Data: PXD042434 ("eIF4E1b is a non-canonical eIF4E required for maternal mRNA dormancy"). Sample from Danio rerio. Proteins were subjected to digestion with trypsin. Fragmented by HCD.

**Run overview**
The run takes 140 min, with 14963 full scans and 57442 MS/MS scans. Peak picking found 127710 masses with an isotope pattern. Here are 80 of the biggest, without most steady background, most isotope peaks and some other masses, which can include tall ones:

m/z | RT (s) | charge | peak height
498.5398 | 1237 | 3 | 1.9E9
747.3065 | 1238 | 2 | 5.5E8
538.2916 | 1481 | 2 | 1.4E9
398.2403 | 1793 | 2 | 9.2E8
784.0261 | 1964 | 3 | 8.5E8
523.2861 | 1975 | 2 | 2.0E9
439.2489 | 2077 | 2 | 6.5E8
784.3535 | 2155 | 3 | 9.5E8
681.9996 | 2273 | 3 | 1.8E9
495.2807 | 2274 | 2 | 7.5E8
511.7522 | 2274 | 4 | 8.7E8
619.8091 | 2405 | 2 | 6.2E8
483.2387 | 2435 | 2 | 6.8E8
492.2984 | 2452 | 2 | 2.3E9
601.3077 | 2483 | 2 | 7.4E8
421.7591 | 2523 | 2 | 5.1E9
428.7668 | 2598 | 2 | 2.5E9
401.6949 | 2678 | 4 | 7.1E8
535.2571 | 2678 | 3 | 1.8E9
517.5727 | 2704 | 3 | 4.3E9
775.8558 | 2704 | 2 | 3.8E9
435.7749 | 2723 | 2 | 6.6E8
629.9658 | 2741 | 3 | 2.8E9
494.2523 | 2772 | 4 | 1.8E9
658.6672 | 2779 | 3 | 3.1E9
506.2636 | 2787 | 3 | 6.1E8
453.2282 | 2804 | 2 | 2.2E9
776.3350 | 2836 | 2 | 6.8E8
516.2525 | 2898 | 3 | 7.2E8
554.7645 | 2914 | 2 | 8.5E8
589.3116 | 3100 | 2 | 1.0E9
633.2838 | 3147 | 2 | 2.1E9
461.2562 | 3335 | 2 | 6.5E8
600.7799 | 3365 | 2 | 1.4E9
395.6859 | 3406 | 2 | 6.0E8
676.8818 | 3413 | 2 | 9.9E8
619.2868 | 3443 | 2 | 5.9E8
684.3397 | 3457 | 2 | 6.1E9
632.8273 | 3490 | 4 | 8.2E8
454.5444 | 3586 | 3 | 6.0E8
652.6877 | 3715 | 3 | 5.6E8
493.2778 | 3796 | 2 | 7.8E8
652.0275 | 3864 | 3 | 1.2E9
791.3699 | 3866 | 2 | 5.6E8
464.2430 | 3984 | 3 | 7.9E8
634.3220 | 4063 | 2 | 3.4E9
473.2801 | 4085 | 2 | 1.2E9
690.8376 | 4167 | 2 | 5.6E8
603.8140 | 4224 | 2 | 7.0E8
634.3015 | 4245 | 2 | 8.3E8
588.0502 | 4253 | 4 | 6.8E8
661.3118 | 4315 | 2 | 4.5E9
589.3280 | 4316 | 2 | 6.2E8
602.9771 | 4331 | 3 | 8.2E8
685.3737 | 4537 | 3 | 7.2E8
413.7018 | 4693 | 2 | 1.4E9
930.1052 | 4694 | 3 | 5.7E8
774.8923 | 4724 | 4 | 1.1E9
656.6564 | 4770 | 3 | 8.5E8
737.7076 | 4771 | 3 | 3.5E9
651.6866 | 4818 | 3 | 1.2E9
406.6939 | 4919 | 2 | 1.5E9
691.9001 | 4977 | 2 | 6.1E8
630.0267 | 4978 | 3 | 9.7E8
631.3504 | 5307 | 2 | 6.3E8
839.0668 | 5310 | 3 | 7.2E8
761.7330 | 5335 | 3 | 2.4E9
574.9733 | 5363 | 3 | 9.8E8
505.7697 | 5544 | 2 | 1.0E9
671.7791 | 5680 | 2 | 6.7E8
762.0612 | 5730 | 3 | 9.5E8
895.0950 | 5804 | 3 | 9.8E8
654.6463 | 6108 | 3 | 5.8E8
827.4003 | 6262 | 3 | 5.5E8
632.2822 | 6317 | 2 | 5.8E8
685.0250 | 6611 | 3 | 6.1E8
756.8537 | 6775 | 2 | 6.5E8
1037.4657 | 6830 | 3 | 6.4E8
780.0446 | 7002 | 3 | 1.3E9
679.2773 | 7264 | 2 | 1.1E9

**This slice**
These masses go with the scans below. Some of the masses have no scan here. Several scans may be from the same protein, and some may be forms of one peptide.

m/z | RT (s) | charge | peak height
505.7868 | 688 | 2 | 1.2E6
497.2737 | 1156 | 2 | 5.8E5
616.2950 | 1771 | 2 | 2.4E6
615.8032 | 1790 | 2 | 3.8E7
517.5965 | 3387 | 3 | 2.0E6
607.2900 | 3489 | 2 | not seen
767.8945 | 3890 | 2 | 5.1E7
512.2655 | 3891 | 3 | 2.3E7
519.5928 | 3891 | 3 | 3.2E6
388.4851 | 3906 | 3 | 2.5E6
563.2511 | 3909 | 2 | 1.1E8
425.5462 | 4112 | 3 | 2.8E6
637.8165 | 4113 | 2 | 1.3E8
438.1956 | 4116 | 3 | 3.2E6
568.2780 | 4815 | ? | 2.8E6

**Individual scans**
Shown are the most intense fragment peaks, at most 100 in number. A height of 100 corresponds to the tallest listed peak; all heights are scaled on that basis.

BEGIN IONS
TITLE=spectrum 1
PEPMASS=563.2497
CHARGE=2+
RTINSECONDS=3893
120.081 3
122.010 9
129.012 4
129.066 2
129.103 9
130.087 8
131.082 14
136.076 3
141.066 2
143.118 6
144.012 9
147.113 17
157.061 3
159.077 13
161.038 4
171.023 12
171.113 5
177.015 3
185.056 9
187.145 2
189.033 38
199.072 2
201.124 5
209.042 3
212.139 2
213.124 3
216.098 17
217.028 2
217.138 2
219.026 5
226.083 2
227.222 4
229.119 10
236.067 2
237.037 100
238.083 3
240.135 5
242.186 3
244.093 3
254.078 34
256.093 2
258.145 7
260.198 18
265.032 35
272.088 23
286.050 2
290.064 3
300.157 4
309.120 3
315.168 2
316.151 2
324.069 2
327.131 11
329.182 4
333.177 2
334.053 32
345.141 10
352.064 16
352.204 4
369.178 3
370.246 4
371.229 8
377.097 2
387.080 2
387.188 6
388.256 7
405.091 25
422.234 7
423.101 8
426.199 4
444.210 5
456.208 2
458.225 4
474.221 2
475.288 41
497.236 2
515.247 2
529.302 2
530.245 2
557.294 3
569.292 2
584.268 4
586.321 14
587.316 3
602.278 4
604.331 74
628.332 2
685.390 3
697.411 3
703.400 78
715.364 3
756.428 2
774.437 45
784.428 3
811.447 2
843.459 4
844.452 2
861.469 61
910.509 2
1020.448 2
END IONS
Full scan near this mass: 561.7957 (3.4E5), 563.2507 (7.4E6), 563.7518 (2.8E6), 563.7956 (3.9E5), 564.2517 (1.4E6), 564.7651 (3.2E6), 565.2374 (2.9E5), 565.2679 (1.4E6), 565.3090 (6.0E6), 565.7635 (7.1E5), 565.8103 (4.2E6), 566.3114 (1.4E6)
Assignment: DC[+45.9877]SAVESQLK
Est. probability: 0.90
Assigned peaks:
  129.10 y1-H2O
  130.09 y1-NH3
  131.08 internal SA-CO
  141.07 internal SA-H2O
  143.12 internal AV-CO
  147.11 y1
  159.08 internal SA
  171.11 internal AV
  201.12 internal VE-CO
  216.10 internal SQ
  229.12 internal VE
  237.04 a2
  240.14 internal SAV-H2O
  242.19 y2-H2O
  258.15 internal SAV
  260.20 y2
  265.03 b2
  300.16 internal AVE
  316.15 internal VES
  324.07 a3
  327.13 internal ESQ-H2O
  329.18 internal SQL
  334.05 b3-H2O
  345.14 internal ESQ
  352.06 b3
  352.20 y6²⁺
  370.25 y3-H2O
  371.23 y3-NH3
  387.19 internal SAVE
  388.26 y3
  405.09 b4-H2O
  422.23 y8-H2O²⁺
  423.10 b4
  444.21 internal VESQ
  458.23 internal ESQL
  475.29 y4
  586.32 y5-H2O
  604.33 y5
  685.39 y6-H2O
  703.40 y6
  756.43 y7-H2O
  774.44 y7
  843.46 y8-H2O
  861.47 y8

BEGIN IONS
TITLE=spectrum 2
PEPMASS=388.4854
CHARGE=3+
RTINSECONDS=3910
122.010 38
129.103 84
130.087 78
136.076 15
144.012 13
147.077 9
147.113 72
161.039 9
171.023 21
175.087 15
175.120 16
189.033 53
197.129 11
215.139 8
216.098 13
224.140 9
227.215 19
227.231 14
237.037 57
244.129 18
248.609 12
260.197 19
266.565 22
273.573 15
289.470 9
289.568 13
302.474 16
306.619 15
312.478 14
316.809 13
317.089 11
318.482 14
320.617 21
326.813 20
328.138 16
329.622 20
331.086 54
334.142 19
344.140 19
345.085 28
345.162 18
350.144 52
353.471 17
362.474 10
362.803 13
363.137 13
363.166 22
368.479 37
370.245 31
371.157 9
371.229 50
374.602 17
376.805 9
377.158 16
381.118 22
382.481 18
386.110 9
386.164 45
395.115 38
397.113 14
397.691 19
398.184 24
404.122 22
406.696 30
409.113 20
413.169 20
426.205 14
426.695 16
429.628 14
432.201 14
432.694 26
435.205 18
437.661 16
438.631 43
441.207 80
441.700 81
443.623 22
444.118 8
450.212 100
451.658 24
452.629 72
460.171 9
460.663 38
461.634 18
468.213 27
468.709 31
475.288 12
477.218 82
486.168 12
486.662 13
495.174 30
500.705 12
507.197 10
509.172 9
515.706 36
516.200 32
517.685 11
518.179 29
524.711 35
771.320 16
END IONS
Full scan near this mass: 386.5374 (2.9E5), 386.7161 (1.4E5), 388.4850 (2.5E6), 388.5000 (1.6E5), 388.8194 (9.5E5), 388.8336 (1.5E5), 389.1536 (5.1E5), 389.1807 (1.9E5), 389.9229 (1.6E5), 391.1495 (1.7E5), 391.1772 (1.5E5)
Assignment: DC(+45.99)SAVESQLK, carrying a calcium ion in place of two protons (+37.947 Da) at an undetermined site
Est. probability: 0.40
Assigned peaks:
  129.10 y1-H2O
  130.09 y1-NH3
  147.11 y1
  237.04 a2
  260.20 y2
  350.14 y9³⁺
  370.25 y3-H2O
  371.23 y3-NH3
  382.48 p-H2O³⁺
  397.69 y7-H2O²⁺
  398.18 y7-NH3²⁺
  406.70 y7²⁺
  441.21 y8-H2O²⁺
  441.70 y8-NH3²⁺
  450.21 y8²⁺
  475.29 y4
  515.71 y9-H2O²⁺
  516.20 y9-NH3²⁺
  524.71 y9²⁺

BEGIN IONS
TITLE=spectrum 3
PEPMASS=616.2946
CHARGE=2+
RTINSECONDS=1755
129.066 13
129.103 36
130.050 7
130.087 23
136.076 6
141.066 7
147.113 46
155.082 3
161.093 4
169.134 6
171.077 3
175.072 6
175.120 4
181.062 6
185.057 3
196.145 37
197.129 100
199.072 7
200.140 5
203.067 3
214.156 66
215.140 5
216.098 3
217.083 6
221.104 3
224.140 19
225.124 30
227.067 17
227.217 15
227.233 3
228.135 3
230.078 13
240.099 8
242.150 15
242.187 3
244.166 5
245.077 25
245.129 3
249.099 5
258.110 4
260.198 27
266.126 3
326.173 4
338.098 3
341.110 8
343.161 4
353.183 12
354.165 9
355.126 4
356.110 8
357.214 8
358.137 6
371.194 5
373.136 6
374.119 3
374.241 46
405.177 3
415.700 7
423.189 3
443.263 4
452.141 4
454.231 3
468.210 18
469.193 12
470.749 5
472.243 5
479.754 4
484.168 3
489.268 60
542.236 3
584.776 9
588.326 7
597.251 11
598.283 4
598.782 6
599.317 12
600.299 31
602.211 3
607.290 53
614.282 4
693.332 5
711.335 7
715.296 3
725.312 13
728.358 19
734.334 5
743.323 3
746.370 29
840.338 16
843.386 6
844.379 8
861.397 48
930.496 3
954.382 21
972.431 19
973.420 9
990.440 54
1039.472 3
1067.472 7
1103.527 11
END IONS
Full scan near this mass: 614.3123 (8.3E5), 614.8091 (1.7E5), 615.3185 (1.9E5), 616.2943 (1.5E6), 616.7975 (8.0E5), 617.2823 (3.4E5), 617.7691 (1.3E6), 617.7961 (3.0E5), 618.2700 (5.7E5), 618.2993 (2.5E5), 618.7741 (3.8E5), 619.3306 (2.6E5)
Assignment: QLEDEQN(+0.98)NLK
Est. probability: 0.98
Assigned peaks:
  129.10 y1-H2O
  130.09 y1-NH3
  147.11 y1
  200.14 internal NL-CO
  214.16 a2
  217.08 internal ED-CO
  224.14 b2-H2O
  225.12 b2-NH3
  227.07 internal ED-H2O
  228.14 internal NL
  230.08 internal N(+0.98)N
  240.10 internal EQ-H2O
  242.15 b2
  242.19 y2-H2O
  245.08 internal ED
  258.11 internal EQ
  260.20 y2
  343.16 internal N(+0.98)NL
  353.18 b3-H2O
  354.17 b3-NH3
  355.13 internal DEQ-H2O
  356.11 internal EDE-H2O
  357.21 y3-NH3
  358.14 internal QN(+0.98)N
  371.19 b3
  373.14 internal DEQ
  374.12 internal EDE
  374.24 y3
  468.21 b4-H2O
  469.19 b4-NH3
  472.24 y4-NH3
  489.27 y4
  597.25 b5-H2O
  600.30 y5-NH3
  607.29 p-H2O²⁺
  725.31 b6-H2O
  728.36 y6-H2O
  743.32 b6
  746.37 y6
  840.34 b7-H2O
  843.39 y7-H2O
  861.40 y7
  954.38 b8-H2O
  972.43 y8-H2O
  973.42 y8-NH3
  990.44 y8
  1067.47 b9-H2O
  1103.53 y9

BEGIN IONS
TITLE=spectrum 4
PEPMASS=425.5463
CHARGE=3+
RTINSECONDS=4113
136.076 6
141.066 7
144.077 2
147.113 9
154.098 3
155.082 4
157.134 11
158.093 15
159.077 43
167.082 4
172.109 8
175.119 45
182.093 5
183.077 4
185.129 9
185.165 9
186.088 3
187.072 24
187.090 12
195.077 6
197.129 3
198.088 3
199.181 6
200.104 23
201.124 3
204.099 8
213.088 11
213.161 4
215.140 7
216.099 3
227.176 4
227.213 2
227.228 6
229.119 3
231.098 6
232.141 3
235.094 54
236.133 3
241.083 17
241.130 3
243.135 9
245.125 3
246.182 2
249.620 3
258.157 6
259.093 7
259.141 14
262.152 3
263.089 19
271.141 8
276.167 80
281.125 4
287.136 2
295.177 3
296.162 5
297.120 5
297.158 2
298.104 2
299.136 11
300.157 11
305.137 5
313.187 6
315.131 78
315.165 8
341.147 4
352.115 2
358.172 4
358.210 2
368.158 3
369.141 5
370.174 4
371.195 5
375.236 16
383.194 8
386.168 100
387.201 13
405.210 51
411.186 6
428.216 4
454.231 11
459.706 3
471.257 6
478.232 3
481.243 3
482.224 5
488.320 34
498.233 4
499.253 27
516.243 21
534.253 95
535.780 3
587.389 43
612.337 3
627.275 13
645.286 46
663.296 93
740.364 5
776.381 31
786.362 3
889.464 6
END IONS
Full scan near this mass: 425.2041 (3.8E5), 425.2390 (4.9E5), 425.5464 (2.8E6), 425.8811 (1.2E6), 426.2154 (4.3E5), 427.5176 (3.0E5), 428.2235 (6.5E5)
Assignment: DAQALLEEETR
Est. probability: 0.99
Assigned peaks:
  157.13 internal AL-CO
  158.09 y1-NH3
  159.08 a2
  172.11 internal AQ-CO
  175.12 y1
  185.13 internal AL
  187.07 b2
  199.18 internal LL-CO
  200.10 internal AQ
  213.09 internal ET-H2O
  215.14 internal LE-CO
  227.18 internal LL
  231.10 internal ET
  241.08 internal EE-H2O
  243.14 internal LE
  258.16 y2-H2O
  259.09 internal EE
  259.14 y2-NH3
  271.14 internal AQA
  276.17 y2
  287.14 a3
  297.12 b3-H2O
  298.10 b3-NH3
  313.19 internal QAL
  315.13 b3
  358.17 a4
  368.16 b4-H2O
  369.14 b4-NH3
  386.17 b4
  387.20 y3-H2O
  405.21 y3
  471.26 a5
  481.24 b5-H2O
  482.22 b5-NH3
  499.25 b5
  516.24 y4-H2O
  534.25 y4
  535.78 y9-H2O²⁺
  612.34 b6
  645.29 y5-H2O
  663.30 y5
  776.38 y6
  889.46 y7

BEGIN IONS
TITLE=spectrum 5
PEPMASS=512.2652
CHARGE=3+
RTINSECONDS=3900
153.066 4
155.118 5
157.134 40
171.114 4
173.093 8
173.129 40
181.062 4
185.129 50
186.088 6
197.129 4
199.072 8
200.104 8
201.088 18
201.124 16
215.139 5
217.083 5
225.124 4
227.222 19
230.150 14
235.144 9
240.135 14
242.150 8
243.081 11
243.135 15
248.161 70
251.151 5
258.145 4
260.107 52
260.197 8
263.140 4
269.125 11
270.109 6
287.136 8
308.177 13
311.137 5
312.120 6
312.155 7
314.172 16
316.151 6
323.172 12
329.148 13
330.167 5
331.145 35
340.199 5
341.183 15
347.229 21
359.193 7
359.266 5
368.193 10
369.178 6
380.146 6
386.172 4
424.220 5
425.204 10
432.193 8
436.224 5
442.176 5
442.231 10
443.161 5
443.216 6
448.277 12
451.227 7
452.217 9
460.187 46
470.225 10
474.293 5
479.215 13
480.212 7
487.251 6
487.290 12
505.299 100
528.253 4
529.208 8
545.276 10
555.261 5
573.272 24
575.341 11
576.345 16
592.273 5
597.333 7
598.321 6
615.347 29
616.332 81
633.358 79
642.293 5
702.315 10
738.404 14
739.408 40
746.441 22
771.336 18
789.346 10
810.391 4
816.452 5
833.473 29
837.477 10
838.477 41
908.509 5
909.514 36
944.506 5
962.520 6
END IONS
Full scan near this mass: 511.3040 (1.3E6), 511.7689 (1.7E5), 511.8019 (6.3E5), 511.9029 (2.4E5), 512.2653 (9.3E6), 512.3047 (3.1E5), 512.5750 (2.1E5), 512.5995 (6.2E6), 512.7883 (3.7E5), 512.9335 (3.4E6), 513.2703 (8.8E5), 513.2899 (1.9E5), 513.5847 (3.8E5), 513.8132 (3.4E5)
Assignment: MQAELESLQGTVTK
Est. probability: 0.99
Assigned peaks:
  173.09 internal AE-CO
  173.13 internal SL-CO
  186.09 internal QG
  199.07 internal ES-H2O
  200.10 internal QA
  201.09 internal AE
  201.12 internal SL
  215.14 internal EL-CO
  217.08 internal ES
  225.12 internal EL-H2O
  230.15 y2-H2O
  240.14 internal GTV-H2O
  242.15 internal LQ
  243.08 b2-NH3
  243.14 internal EL
  248.16 y2
  258.15 internal GTV
  260.11 b2
  269.13 internal QGT-H2O
  287.14 internal QGT
  308.18 y6-H2O²⁺
  311.14 internal QAE-H2O
  312.16 internal LES-H2O
  314.17 internal AEL
  329.15 internal QAE
  330.17 internal LES
  331.15 b3
  347.23 y3
  359.19 internal GTVT
  432.19 a4
  442.18 b4-H2O
  442.23 internal QAEL
  443.16 b4-NH3
  443.22 internal AELE
  448.28 y4
  460.19 b4
  487.29 y5-H2O
  505.30 y5
  545.28 a5
  555.26 b5-H2O
  573.27 b5
  615.35 y6-H2O
  616.33 y6-NH3
  633.36 y6
  702.32 b6
  746.44 y7
  771.34 b7-H2O
  789.35 b7
  816.45 y8-NH3
  833.47 y8
  944.51 y9-H2O
  962.52 y9
Probably co-isolated: IAVYTDVLK, charge 2, m/z 511.30; its peaks: b2 185.13, y2 260.20, y3 359.27, y4 474.29, y5 575.34, y6 738.40, y7 837.48, y8 908.51

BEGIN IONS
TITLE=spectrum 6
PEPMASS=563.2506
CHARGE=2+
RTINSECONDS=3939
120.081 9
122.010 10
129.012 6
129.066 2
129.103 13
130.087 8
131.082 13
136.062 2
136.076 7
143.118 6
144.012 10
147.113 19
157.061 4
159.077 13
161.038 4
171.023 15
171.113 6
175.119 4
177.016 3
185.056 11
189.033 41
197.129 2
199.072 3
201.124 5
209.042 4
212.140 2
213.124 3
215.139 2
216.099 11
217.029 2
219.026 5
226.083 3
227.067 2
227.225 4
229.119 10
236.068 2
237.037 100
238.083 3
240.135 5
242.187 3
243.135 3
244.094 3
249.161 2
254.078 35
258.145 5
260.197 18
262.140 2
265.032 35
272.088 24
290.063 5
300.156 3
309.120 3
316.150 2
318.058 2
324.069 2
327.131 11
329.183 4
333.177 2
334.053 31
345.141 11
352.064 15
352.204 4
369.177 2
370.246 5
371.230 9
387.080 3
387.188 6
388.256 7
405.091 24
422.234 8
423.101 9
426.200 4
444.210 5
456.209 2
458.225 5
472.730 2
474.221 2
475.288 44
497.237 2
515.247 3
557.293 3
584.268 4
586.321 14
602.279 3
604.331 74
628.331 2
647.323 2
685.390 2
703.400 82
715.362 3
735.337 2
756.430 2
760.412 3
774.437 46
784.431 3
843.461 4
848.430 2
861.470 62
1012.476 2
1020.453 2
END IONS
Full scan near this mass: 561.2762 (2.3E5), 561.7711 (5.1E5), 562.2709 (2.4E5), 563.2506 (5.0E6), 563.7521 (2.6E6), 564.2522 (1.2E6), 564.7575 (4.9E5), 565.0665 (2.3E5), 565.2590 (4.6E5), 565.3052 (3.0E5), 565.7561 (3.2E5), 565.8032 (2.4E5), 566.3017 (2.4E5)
Same precursor as scan 1. The peaks in common include scan 1's y2, y3, y4, y5, y6, y6²⁺, y7 and y8.
Assignment: DC[+45.9877]SAVESQLK
Est. probability: 0.90
Assigned peaks:
  129.10 y1-H2O
  130.09 y1-NH3
  131.08 internal SA-CO
  143.12 internal AV-CO
  147.11 y1
  159.08 internal SA
  171.11 internal AV
  201.12 internal VE-CO
  216.10 internal SQ
  229.12 internal VE
  237.04 a2
  240.14 internal SAV-H2O
  242.19 y2-H2O
  258.15 internal SAV
  260.20 y2
  265.03 b2
  300.16 internal AVE
  316.15 internal VES
  324.07 a3
  327.13 internal ESQ-H2O
  329.18 internal SQL
  334.05 b3-H2O
  345.14 internal ESQ
  352.06 b3
  352.20 y6²⁺
  370.25 y3-H2O
  371.23 y3-NH3
  387.19 internal SAVE
  388.26 y3
  405.09 b4-H2O
  422.23 y8-H2O²⁺
  423.10 b4
  444.21 internal VESQ
  458.23 internal ESQL
  475.29 y4
  586.32 y5-H2O
  604.33 y5
  685.39 y6-H2O
  703.40 y6
  756.43 y7-H2O
  774.44 y7
  843.46 y8-H2O
  861.47 y8

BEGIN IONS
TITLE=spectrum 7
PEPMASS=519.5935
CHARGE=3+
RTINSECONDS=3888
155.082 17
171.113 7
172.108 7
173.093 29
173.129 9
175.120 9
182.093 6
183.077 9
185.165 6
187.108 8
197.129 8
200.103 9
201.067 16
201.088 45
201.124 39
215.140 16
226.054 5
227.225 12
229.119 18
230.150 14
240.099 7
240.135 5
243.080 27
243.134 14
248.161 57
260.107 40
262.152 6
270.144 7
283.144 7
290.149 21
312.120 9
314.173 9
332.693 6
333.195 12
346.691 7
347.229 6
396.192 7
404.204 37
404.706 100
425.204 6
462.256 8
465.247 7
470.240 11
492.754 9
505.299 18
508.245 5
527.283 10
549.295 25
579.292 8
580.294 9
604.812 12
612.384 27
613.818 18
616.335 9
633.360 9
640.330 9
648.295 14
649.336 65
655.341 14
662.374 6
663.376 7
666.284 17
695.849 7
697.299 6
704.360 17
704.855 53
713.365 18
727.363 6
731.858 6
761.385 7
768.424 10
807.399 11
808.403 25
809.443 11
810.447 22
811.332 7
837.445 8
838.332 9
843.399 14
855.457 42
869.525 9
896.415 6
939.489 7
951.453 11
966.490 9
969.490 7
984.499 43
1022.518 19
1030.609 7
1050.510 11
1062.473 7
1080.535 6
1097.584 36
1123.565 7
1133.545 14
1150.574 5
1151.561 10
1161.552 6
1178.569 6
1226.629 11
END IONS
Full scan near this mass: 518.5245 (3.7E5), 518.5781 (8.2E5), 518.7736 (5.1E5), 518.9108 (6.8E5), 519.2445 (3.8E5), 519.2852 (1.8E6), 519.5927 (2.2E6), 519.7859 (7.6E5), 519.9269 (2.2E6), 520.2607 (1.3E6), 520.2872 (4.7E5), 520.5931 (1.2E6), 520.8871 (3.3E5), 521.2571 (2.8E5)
Against scan 5, this peptide measures about 21.98 Da heavier. Recurring here: that scan's b2, y2, y3, y5 and y6. Shifted by that mass: scan 5's b7 to 811.33, y9 to 984.50.
Assignment: MQAELESLQGTVTK with a sodium ion in place of a proton (+21.982 Da); the site is not settled
Est. probability: 0.90
Assigned peaks:
  230.15 y2-H2O
  243.08 b2-NH3
  248.16 y2
  260.11 b2
  314.17 internal AEL
  347.23 y3
  492.75 y9²⁺
  505.30 y5
  549.30 y10²⁺
  604.81 y11-H2O²⁺
  613.82 y11²⁺
  616.34 y6-NH3
  633.36 y6
  640.33 y12-H2O²⁺
  649.34 y12²⁺
  704.36 y13-H2O²⁺
  704.86 y13-NH3²⁺
  713.37 y13²⁺
  811.33 b7
  966.49 y9-H2O
  984.50 y9
  1097.58 y10
  1226.63 y11

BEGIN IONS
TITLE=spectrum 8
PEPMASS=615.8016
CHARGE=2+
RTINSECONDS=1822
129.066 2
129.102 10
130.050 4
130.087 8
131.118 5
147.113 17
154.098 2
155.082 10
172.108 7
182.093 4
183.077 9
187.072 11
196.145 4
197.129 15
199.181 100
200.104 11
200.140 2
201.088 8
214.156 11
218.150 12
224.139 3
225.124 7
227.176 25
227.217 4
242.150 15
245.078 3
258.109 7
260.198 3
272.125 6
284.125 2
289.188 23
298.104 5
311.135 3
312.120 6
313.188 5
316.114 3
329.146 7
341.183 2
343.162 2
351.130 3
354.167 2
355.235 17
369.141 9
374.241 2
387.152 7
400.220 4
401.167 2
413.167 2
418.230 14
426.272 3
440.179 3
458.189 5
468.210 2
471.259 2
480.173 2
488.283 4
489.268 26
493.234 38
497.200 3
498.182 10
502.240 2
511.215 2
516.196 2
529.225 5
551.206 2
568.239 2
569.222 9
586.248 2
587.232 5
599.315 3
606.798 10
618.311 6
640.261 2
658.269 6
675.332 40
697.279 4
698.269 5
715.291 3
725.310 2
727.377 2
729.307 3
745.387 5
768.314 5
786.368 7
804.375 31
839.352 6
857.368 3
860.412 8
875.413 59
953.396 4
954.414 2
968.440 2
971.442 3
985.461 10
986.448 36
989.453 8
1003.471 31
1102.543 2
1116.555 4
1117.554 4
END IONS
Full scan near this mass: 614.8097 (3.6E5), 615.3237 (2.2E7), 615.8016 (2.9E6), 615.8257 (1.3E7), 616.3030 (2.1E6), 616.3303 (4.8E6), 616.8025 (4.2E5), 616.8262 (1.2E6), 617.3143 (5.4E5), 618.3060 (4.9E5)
Against scan 3, the neutral mass is about 0.99 Da lighter. Shared peaks include that scan's b2, y1, y2 and y3. Moved by the same mass: scan 3's y4 to 488.28, y6 to 745.39, y7 to 860.41, y8 to 989.45, y9 to 1102.54.
Assignment: QLEDEQNNLK
Est. probability: 0.90
Assigned peaks:
  129.10 y1-H2O
  130.09 y1-NH3
  147.11 y1
  214.16 a2
  224.14 b2-H2O
  225.12 b2-NH3
  242.15 b2
  260.20 y2
  354.17 b3-NH3
  374.24 y3
  468.21 b4-H2O
  471.26 y4-NH3
  488.28 y4
  599.32 y5-NH3
  606.80 p-H2O²⁺
  725.31 b6-H2O
  727.38 y6-H2O
  745.39 y6
  839.35 b7-H2O
  857.37 b7
  860.41 y7
  953.40 b8-H2O
  971.44 y8-H2O
  989.45 y8
  1102.54 y9
Probably co-isolated: IIQAEGEAEAAK, charge 2, m/z 615.32; its peaks: y2 218.15, b2 227.18, y3 289.19, b3 355.24, y4 418.23, b4 426.27, y5 489.27, y6 618.31, y7 675.33, y8 804.38, y9 875.41, y10 1003.47, y11 1116.56

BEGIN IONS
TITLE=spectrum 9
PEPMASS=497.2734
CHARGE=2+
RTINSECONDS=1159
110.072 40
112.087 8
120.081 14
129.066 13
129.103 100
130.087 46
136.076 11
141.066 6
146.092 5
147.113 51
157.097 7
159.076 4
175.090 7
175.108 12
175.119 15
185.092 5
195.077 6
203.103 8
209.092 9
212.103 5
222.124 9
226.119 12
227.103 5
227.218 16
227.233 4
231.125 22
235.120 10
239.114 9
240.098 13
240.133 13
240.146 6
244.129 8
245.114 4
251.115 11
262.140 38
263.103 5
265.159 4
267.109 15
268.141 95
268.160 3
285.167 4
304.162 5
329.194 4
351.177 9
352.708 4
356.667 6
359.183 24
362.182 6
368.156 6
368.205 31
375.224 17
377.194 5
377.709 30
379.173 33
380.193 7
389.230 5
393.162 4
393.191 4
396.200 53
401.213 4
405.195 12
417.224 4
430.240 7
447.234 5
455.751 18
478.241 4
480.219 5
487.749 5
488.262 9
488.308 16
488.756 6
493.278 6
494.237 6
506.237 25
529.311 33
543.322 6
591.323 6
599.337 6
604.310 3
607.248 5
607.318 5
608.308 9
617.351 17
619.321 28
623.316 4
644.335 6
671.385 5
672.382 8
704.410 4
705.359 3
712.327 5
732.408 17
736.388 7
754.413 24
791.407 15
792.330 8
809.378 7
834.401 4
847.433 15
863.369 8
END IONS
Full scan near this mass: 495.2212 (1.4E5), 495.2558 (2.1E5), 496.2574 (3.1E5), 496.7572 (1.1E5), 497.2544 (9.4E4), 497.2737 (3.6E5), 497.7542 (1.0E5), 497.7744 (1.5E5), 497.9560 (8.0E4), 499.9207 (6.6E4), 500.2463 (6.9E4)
Assignment: (-17.03)-QKHELLDK
Est. probability: 0.99
Assigned peaks:
  110.07 Imm-H
  129.10 y1-H2O
  130.09 y1-NH3
  147.11 y1
  222.12 b2-H2O
  240.13 b2
  244.13 y2-H2O
  245.11 y2-NH3
  262.14 y2
  359.18 b3-H2O
  362.18 internal HEL-H2O
  375.22 y3
  377.19 b3
  377.71 y6²⁺
  380.19 internal HEL
  478.24 a4
  488.31 y4
  488.76 p-NH3²⁺
  493.28 internal HELL
  506.24 b4
  591.32 a5
  599.34 y5-H2O
  617.35 y5
  619.32 b5
  704.41 a6
  732.41 b6
  754.41 y6
  847.43 b7

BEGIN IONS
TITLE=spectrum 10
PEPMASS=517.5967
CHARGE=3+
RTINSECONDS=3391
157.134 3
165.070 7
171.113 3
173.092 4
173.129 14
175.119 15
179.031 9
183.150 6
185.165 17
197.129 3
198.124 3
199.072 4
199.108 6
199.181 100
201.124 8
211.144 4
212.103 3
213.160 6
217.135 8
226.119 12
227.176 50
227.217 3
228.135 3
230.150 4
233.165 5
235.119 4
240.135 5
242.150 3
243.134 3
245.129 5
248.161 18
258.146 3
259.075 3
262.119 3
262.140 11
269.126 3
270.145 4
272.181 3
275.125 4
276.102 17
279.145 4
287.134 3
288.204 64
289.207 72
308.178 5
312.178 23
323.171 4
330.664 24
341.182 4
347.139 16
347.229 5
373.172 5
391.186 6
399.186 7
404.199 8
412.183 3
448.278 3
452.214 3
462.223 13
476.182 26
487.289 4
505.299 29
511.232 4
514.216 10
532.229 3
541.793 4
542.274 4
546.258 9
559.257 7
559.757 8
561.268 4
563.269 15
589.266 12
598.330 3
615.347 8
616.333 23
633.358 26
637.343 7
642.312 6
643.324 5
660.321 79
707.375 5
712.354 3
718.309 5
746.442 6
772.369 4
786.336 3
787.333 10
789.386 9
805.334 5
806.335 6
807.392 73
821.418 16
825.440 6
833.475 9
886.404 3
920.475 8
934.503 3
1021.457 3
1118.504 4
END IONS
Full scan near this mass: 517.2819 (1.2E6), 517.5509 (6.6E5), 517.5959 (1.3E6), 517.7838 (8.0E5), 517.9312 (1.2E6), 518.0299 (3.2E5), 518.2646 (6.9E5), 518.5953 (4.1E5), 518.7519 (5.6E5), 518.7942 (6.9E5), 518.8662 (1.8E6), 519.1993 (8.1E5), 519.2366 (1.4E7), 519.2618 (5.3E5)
Against scan 5, the neutral mass is about 15.99 Da heavier. Shared peaks include that scan's y2, y3, y4, y5, y6, y7 and y8. Moved by the same mass: that scan's b2 to 276.10, b3 to 347.14, b4 to 476.18, b5 to 589.27, b6 to 718.31.
Assignment: M(+15.99)QAELESLQGTVTK
Est. probability: 0.99
Assigned peaks:
  212.10 b2-CH4SO
  230.15 y2-H2O
  240.14 internal GTV-H2O
  248.16 y2
  258.15 internal GTV
  259.08 b2-NH3
  269.13 internal QGT-H2O
  276.10 b2
  287.13 internal QGT
  308.18 y6-H2O²⁺
  347.14 b3
  347.23 y3
  412.18 b4-CH4SO
  448.28 y4
  476.18 b4
  487.29 y5-H2O
  505.30 y5
  561.27 a5
  589.27 b5
  615.35 y6-H2O
  616.33 y6-NH3
  633.36 y6
  718.31 b6
  746.44 y7
  787.33 b7-H2O
  805.33 b7
  833.48 y8
Probably co-isolated: IIFPTAEDK, charge 2, m/z 517.28; its peaks: b2 227.18, y2 262.14, y3 391.19, y4 462.22, y5 563.27, y6 660.32, y7 807.39, y8 920.48

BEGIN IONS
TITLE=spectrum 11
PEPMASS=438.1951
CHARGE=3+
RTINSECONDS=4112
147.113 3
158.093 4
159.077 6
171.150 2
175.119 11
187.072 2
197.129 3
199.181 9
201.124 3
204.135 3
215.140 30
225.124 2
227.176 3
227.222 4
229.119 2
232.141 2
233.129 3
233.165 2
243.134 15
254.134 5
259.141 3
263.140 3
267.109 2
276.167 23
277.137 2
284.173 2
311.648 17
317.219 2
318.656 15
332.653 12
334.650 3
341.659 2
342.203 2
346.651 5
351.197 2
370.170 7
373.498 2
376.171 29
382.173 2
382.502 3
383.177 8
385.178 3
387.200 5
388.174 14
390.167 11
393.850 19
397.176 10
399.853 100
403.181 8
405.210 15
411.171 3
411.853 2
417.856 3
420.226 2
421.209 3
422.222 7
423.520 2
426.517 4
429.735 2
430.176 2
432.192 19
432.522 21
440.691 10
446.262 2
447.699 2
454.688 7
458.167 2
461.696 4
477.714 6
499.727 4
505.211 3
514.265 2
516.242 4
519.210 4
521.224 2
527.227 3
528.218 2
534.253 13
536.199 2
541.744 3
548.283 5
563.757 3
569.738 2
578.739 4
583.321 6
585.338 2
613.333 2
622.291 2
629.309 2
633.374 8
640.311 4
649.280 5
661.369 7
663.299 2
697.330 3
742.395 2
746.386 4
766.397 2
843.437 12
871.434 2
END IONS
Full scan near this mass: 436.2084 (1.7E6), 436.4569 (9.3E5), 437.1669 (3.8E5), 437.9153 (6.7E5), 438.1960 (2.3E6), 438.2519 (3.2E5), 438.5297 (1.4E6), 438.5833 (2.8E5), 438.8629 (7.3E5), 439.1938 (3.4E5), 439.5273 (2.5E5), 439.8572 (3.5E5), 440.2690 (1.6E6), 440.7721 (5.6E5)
Relative to scan 4, this peptide measures about 37.95 Da heavier. Recurring here: that scan's b2, y1, y2, y3 and y4.
Assignment: DAQALLEEETR and a calcium ion in place of two protons (+37.947 Da), position not fixed by the fragments
Est. probability: 0.90
Assigned peaks:
  158.09 y1-NH3
  159.08 a2
  175.12 y1
  187.07 b2
  259.14 y2-NH3
  276.17 y2
  376.17 y9³⁺
  387.20 y3-H2O
  399.85 y10³⁺
  405.21 y3
  432.19 p-H2O³⁺
  432.52 p-NH3³⁺
  499.73 y8²⁺
  516.24 y4-H2O
  534.25 y4
  563.76 y9²⁺

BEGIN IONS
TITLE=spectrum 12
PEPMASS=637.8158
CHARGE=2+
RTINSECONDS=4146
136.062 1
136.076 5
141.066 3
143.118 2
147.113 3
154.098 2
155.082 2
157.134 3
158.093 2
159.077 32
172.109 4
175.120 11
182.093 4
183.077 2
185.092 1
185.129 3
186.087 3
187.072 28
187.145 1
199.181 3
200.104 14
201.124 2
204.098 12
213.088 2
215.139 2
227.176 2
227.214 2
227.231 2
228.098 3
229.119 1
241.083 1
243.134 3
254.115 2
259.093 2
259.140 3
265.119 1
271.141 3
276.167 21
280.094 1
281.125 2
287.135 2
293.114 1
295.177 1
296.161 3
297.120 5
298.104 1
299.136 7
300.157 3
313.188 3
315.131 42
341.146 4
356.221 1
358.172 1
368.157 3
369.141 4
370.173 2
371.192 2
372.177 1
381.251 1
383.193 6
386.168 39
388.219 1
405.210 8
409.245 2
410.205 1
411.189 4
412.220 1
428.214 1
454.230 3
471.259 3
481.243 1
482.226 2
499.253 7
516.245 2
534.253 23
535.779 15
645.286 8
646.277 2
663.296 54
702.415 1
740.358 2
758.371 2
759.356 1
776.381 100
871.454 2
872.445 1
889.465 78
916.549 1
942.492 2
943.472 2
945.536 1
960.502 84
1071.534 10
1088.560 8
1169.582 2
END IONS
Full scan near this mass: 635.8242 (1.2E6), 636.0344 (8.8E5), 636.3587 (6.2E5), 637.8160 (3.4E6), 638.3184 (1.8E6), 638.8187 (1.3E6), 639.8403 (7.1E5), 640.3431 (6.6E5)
The same neutral mass as scan 4, at another charge. The peaks in common include scan 4's b5, y1, y2, y3, y4, y5, y6 and y7.
Assignment: DAQALLEEETR
Est. probability: 0.99
Assigned peaks:
  157.13 internal AL-CO
  158.09 y1-NH3
  159.08 a2
  172.11 internal AQ-CO
  175.12 y1
  185.13 internal AL
  187.07 b2
  199.18 internal LL-CO
  200.10 internal AQ
  215.14 internal LE-CO
  227.18 internal LL
  241.08 internal EE-H2O
  243.13 internal LE
  259.09 internal EE
  259.14 y2-NH3
  271.14 internal AQA
  276.17 y2
  287.14 a3
  297.12 b3-H2O
  298.10 b3-NH3
  313.19 internal QAL
  315.13 b3
  356.22 internal LLE
  358.17 a4
  368.16 b4-H2O
  369.14 b4-NH3
  372.18 internal LEE
  386.17 b4
  405.21 y3
  471.26 a5
  481.24 b5-H2O
  482.23 b5-NH3
  499.25 b5
  516.25 y4-H2O
  534.25 y4
  535.78 y9-H2O²⁺
  645.29 y5-H2O
  663.30 y5
  758.37 y6-H2O
  759.36 y6-NH3
  776.38 y6
  871.45 y7-H2O
  872.45 y7-NH3
  889.47 y7
  942.49 y8-H2O
  943.47 y8-NH3
  960.50 y8
  1071.53 y9-NH3
  1088.56 y9

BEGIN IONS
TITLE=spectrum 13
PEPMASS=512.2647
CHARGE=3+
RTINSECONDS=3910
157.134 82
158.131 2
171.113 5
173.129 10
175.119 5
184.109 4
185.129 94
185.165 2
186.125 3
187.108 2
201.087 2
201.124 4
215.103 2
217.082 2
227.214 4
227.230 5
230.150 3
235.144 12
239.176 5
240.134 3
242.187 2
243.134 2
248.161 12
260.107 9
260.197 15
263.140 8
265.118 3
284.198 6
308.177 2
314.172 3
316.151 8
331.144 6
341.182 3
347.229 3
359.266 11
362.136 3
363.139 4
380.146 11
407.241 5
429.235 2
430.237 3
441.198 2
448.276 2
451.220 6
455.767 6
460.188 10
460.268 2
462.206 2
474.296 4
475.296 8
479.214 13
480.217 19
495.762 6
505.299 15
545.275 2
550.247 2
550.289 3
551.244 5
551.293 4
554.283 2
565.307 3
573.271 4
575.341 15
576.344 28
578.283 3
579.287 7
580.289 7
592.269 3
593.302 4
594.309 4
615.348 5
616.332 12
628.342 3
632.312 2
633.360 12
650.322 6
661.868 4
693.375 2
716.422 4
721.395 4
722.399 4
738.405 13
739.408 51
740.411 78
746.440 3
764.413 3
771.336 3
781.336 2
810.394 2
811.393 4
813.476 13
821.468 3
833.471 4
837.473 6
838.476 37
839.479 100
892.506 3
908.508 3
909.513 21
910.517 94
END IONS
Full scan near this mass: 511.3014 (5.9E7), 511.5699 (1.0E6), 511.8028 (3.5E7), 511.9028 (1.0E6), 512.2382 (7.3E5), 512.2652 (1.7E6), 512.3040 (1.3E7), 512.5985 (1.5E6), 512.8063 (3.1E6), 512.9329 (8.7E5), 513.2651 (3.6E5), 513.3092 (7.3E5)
The same precursor as scan 5 and at about the same time. Recurring here: scan 5's b5, y2, y3, y4, y5, y6, y7 and y8.
Assignment: MQAELESLQGTVTK
Est. probability: 0.90
Assigned peaks:
  230.15 y2-H2O
  248.16 y2
  260.11 b2
  308.18 y6-H2O²⁺
  331.14 b3
  347.23 y3
  448.28 y4
  460.19 b4
  505.30 y5
  545.28 a5
  573.27 b5
  594.31 y11-NH3²⁺
  615.35 y6-H2O
  616.33 y6-NH3
  633.36 y6
  693.38 y13-H2O²⁺
  746.44 y7
  771.34 b7-H2O
  833.47 y8
Probably co-isolated: IAVYTDVLK, charge 2, m/z 511.30; its peaks: b2 185.13, y2 260.20, b3 284.20, y3 359.27, y4 474.30, y5 575.34, y6 738.41, y7 837.47, y8 908.51

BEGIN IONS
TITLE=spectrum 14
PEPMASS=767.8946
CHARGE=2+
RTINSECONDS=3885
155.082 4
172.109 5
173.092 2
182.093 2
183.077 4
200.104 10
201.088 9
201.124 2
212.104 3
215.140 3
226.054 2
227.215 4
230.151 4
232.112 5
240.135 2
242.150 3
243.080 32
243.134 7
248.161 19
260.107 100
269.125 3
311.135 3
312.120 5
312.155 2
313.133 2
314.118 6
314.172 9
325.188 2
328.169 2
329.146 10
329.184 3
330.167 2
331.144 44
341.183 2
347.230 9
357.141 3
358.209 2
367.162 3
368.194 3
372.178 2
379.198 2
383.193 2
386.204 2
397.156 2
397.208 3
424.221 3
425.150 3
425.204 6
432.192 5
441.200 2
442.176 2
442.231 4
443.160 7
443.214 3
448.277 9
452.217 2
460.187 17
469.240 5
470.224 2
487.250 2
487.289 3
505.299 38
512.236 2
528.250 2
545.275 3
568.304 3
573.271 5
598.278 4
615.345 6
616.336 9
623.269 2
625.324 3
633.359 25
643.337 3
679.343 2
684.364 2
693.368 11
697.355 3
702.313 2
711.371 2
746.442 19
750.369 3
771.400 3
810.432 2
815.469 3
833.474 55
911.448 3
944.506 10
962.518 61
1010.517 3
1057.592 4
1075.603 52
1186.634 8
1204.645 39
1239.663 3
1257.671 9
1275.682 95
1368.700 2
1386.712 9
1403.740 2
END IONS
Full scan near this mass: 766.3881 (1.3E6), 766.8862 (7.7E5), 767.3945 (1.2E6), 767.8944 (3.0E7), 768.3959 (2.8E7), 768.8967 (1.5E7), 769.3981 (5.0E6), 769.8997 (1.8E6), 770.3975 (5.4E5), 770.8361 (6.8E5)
Same neutral mass as scan 5, at another charge and at about the same time. Shared peaks include scan 5's y2, y3, y4, y5, y6, y7, y8 and y9.
Assignment: MQAELESLQGTVTK
Est. probability: 0.99
Assigned peaks:
  172.11 internal QA-CO
  173.09 internal AE-CO
  183.08 internal AE-H2O
  200.10 internal QA
  201.09 internal AE
  201.12 internal SL
  215.14 internal EL-CO
  230.15 y2-H2O
  232.11 a2
  242.15 internal LQ
  243.08 b2-NH3
  243.13 internal EL
  248.16 y2
  260.11 b2
  311.14 internal QAE-H2O
  312.16 internal LES-H2O
  313.13 b3-H2O
  314.12 b3-NH3
  314.17 internal AEL
  329.15 internal QAE
  329.18 internal SLQ
  330.17 internal LES
  331.14 b3
  347.23 y3
  372.18 internal ELE
  386.20 internal SLQG
  432.19 a4
  442.18 b4-H2O
  442.23 internal QAEL
  443.16 b4-NH3
  443.21 internal AELE
  448.28 y4
  460.19 b4
  487.29 y5-H2O
  505.30 y5
  545.28 a5
  573.27 b5
  615.35 y6-H2O
  616.34 y6-NH3
  633.36 y6
  693.37 y13-H2O²⁺
  702.31 b6
  746.44 y7
  815.47 y8-H2O
  833.47 y8
  944.51 y9-H2O
  962.52 y9
  1057.59 y10-H2O
  1075.60 y10
  1186.63 y11-H2O
  1204.65 y11
  1257.67 y12-H2O
  1275.68 y12
  1386.71 y13-NH3
  1403.74 y13

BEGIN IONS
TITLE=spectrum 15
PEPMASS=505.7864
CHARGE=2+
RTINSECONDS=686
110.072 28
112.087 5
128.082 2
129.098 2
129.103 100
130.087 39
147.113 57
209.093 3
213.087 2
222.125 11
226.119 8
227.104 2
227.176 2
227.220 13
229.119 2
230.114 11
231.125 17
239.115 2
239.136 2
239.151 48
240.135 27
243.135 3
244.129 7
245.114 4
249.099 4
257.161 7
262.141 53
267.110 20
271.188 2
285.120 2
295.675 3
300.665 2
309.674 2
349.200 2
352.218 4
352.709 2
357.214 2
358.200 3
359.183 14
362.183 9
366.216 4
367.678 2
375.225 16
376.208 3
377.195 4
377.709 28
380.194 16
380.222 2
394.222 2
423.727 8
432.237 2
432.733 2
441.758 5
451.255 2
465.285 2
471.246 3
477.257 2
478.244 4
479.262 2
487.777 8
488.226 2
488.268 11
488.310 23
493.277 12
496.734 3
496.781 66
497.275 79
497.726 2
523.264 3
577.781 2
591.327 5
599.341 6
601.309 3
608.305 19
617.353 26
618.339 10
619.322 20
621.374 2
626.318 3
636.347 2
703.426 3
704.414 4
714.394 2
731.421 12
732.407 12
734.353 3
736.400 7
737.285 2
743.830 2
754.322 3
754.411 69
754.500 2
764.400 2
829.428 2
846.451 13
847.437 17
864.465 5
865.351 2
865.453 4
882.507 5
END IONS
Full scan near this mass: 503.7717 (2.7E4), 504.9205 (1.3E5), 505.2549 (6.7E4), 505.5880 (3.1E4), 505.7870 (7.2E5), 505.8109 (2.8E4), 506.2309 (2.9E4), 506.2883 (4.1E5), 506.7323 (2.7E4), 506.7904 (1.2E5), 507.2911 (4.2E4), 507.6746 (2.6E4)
Against scan 9, the neutral mass is about 17.03 Da heavier. Recurring here: scan 9's y1, y2, y3, y4, y5, y6 and y6²⁺. Moved by the same mass: scan 9's b2 to 257.16, b3 to 394.22, b4 to 523.26, b5 to 636.35, b7 to 864.47.
Assignment: QKHELLDK
Est. probability: 0.99
Assigned peaks:
  110.07 Imm-H
  129.10 y1-H2O
  130.09 y1-NH3
  147.11 y1
  227.18 internal LL
  229.12 internal LD
  239.12 internal HE-CO
  239.15 b2-H2O
  240.14 b2-NH3
  243.14 internal EL
  244.13 y2-H2O
  245.11 y2-NH3
  249.10 internal HE-H2O
  257.16 b2
  262.14 y2
  267.11 internal HE
  300.67 y5-NH3²⁺
  309.67 b5-H2O²⁺
  357.21 y3-H2O
  358.20 y3-NH3
  362.18 internal HEL-H2O
  366.22 b6-H2O²⁺
  375.23 y3
  376.21 b3-H2O
  377.20 b3-NH3
  377.71 y6²⁺
  380.19 internal HEL
  394.22 b3
  423.73 b7-H2O²⁺
  432.73 b7²⁺
  441.76 y7²⁺
  471.25 internal ELLD
  488.31 y4
  493.28 internal HELL
  496.78 p-H2O²⁺
  497.28 p-NH3²⁺
  523.26 b4
  599.34 y5-H2O
  617.35 y5
  618.34 b5-H2O
  619.32 b5-NH3
  636.35 b5
  731.42 b6-H2O
  732.41 b6-NH3
  736.40 y6-H2O
  754.41 y6
  846.45 b7-H2O
  847.44 b7-NH3
  864.47 b7
  882.51 y7

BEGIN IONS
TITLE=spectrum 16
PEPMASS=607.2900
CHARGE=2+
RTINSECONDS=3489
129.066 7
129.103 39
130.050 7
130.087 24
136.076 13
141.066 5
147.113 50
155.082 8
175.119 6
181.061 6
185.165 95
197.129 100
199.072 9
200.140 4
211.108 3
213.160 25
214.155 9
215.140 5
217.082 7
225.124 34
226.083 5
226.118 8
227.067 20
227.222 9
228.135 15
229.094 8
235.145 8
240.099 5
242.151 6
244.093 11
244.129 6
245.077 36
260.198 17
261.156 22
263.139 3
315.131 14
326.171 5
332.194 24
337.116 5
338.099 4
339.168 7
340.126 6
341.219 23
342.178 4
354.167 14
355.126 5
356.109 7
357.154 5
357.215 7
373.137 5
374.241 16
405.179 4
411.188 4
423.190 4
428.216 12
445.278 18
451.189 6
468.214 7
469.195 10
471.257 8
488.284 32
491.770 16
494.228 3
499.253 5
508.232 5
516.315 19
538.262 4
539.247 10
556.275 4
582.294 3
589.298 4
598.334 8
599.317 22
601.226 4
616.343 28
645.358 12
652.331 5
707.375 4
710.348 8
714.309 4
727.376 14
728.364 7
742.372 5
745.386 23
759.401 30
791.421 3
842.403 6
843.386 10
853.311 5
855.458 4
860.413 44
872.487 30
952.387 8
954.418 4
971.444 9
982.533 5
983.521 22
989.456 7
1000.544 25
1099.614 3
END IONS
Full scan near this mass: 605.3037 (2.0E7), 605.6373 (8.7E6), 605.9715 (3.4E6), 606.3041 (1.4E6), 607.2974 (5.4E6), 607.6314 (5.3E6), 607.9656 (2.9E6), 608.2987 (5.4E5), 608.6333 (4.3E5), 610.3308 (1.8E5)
Against scan 8, this peptide measures about 17.02 Da lighter. Shared peaks include scan 8's y1, y2, y3, y4, y6, y7 and y8. Shifted by that mass: scan 8's b2 to 225.12.
Assignment: (-17.03)-QLEDEQNNLK
Est. probability: 0.99
Assigned peaks:
  129.10 y1-H2O
  130.09 y1-NH3
  147.11 y1
  197.13 a2
  225.12 b2
  260.20 y2
  326.17 a3
  342.18 internal NNL
  354.17 b3
  355.13 internal DEQ-H2O
  357.15 internal QNN
  357.22 y3-NH3
  373.14 internal DEQ
  374.24 y3
  469.20 b4
  471.26 y4-NH3
  488.28 y4
  599.32 y5-NH3
  616.34 y5
  727.38 y6-H2O
  728.36 y6-NH3
  745.39 y6
  842.40 y7-H2O
  843.39 y7-NH3
  860.41 y7
  971.44 y8-H2O
  989.46 y8
Probably co-isolated: LVQLNEALANK, charge 2, m/z 606.85; its peaks: b2 213.16, y2 261.16, y3 332.19, b3 341.22, y4 445.28, y5 516.32, y6 645.36, y7 759.40, y8 872.49, y9 1000.54, y10 1099.61

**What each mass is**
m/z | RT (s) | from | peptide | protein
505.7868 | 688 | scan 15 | QKHELLDK | myh9a
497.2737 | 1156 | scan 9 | (-17.03)-QKHELLDK | myh9a
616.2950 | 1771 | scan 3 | QLEDEQN(+0.98)NLK | myh9a
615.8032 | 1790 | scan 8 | QLEDEQNNLK | myh9a
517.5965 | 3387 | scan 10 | M(+15.99)QAELESLQGTVTK | myh9a
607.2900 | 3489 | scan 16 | (-17.03)-QLEDEQNNLK | myh9a
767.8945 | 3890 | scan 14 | MQAELESLQGTVTK | myh9a
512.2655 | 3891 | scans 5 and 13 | MQAELESLQGTVTK | myh9a
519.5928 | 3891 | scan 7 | MQAELESLQGTVTK with a sodium ion in place of a proton (+21.982 Da); the site is not settled | myh9a
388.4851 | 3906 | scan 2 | DC(+45.99)SAVESQLK and a calcium ion in place of two protons (+37.947 Da), position not fixed by the fragments (only a guess) | myh9a, if the peptide is right
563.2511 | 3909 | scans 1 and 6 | DC[+45.9877]SAVESQLK | myh9a
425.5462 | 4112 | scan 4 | DAQALLEEETR | myh9a
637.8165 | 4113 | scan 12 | DAQALLEEETR | myh9a
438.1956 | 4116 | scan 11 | DAQALLEEETR and a calcium ion in place of two protons (+37.947 Da), position not fixed by the fragments | myh9a
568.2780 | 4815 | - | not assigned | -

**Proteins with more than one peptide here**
- Scans 1, 3, 4, 5, 6, 7, 8, 9, 10, 11, 12, 13, 14, 15 and 16: 5 peptides of Myosin-9a isoform X1 (myh9a, A0A8M2BD16). These scans cover residues 1271-1278, 1282-1295, 1306-1326 and 1337-1346 of its 1961 residues. Scan 2 may belong here too.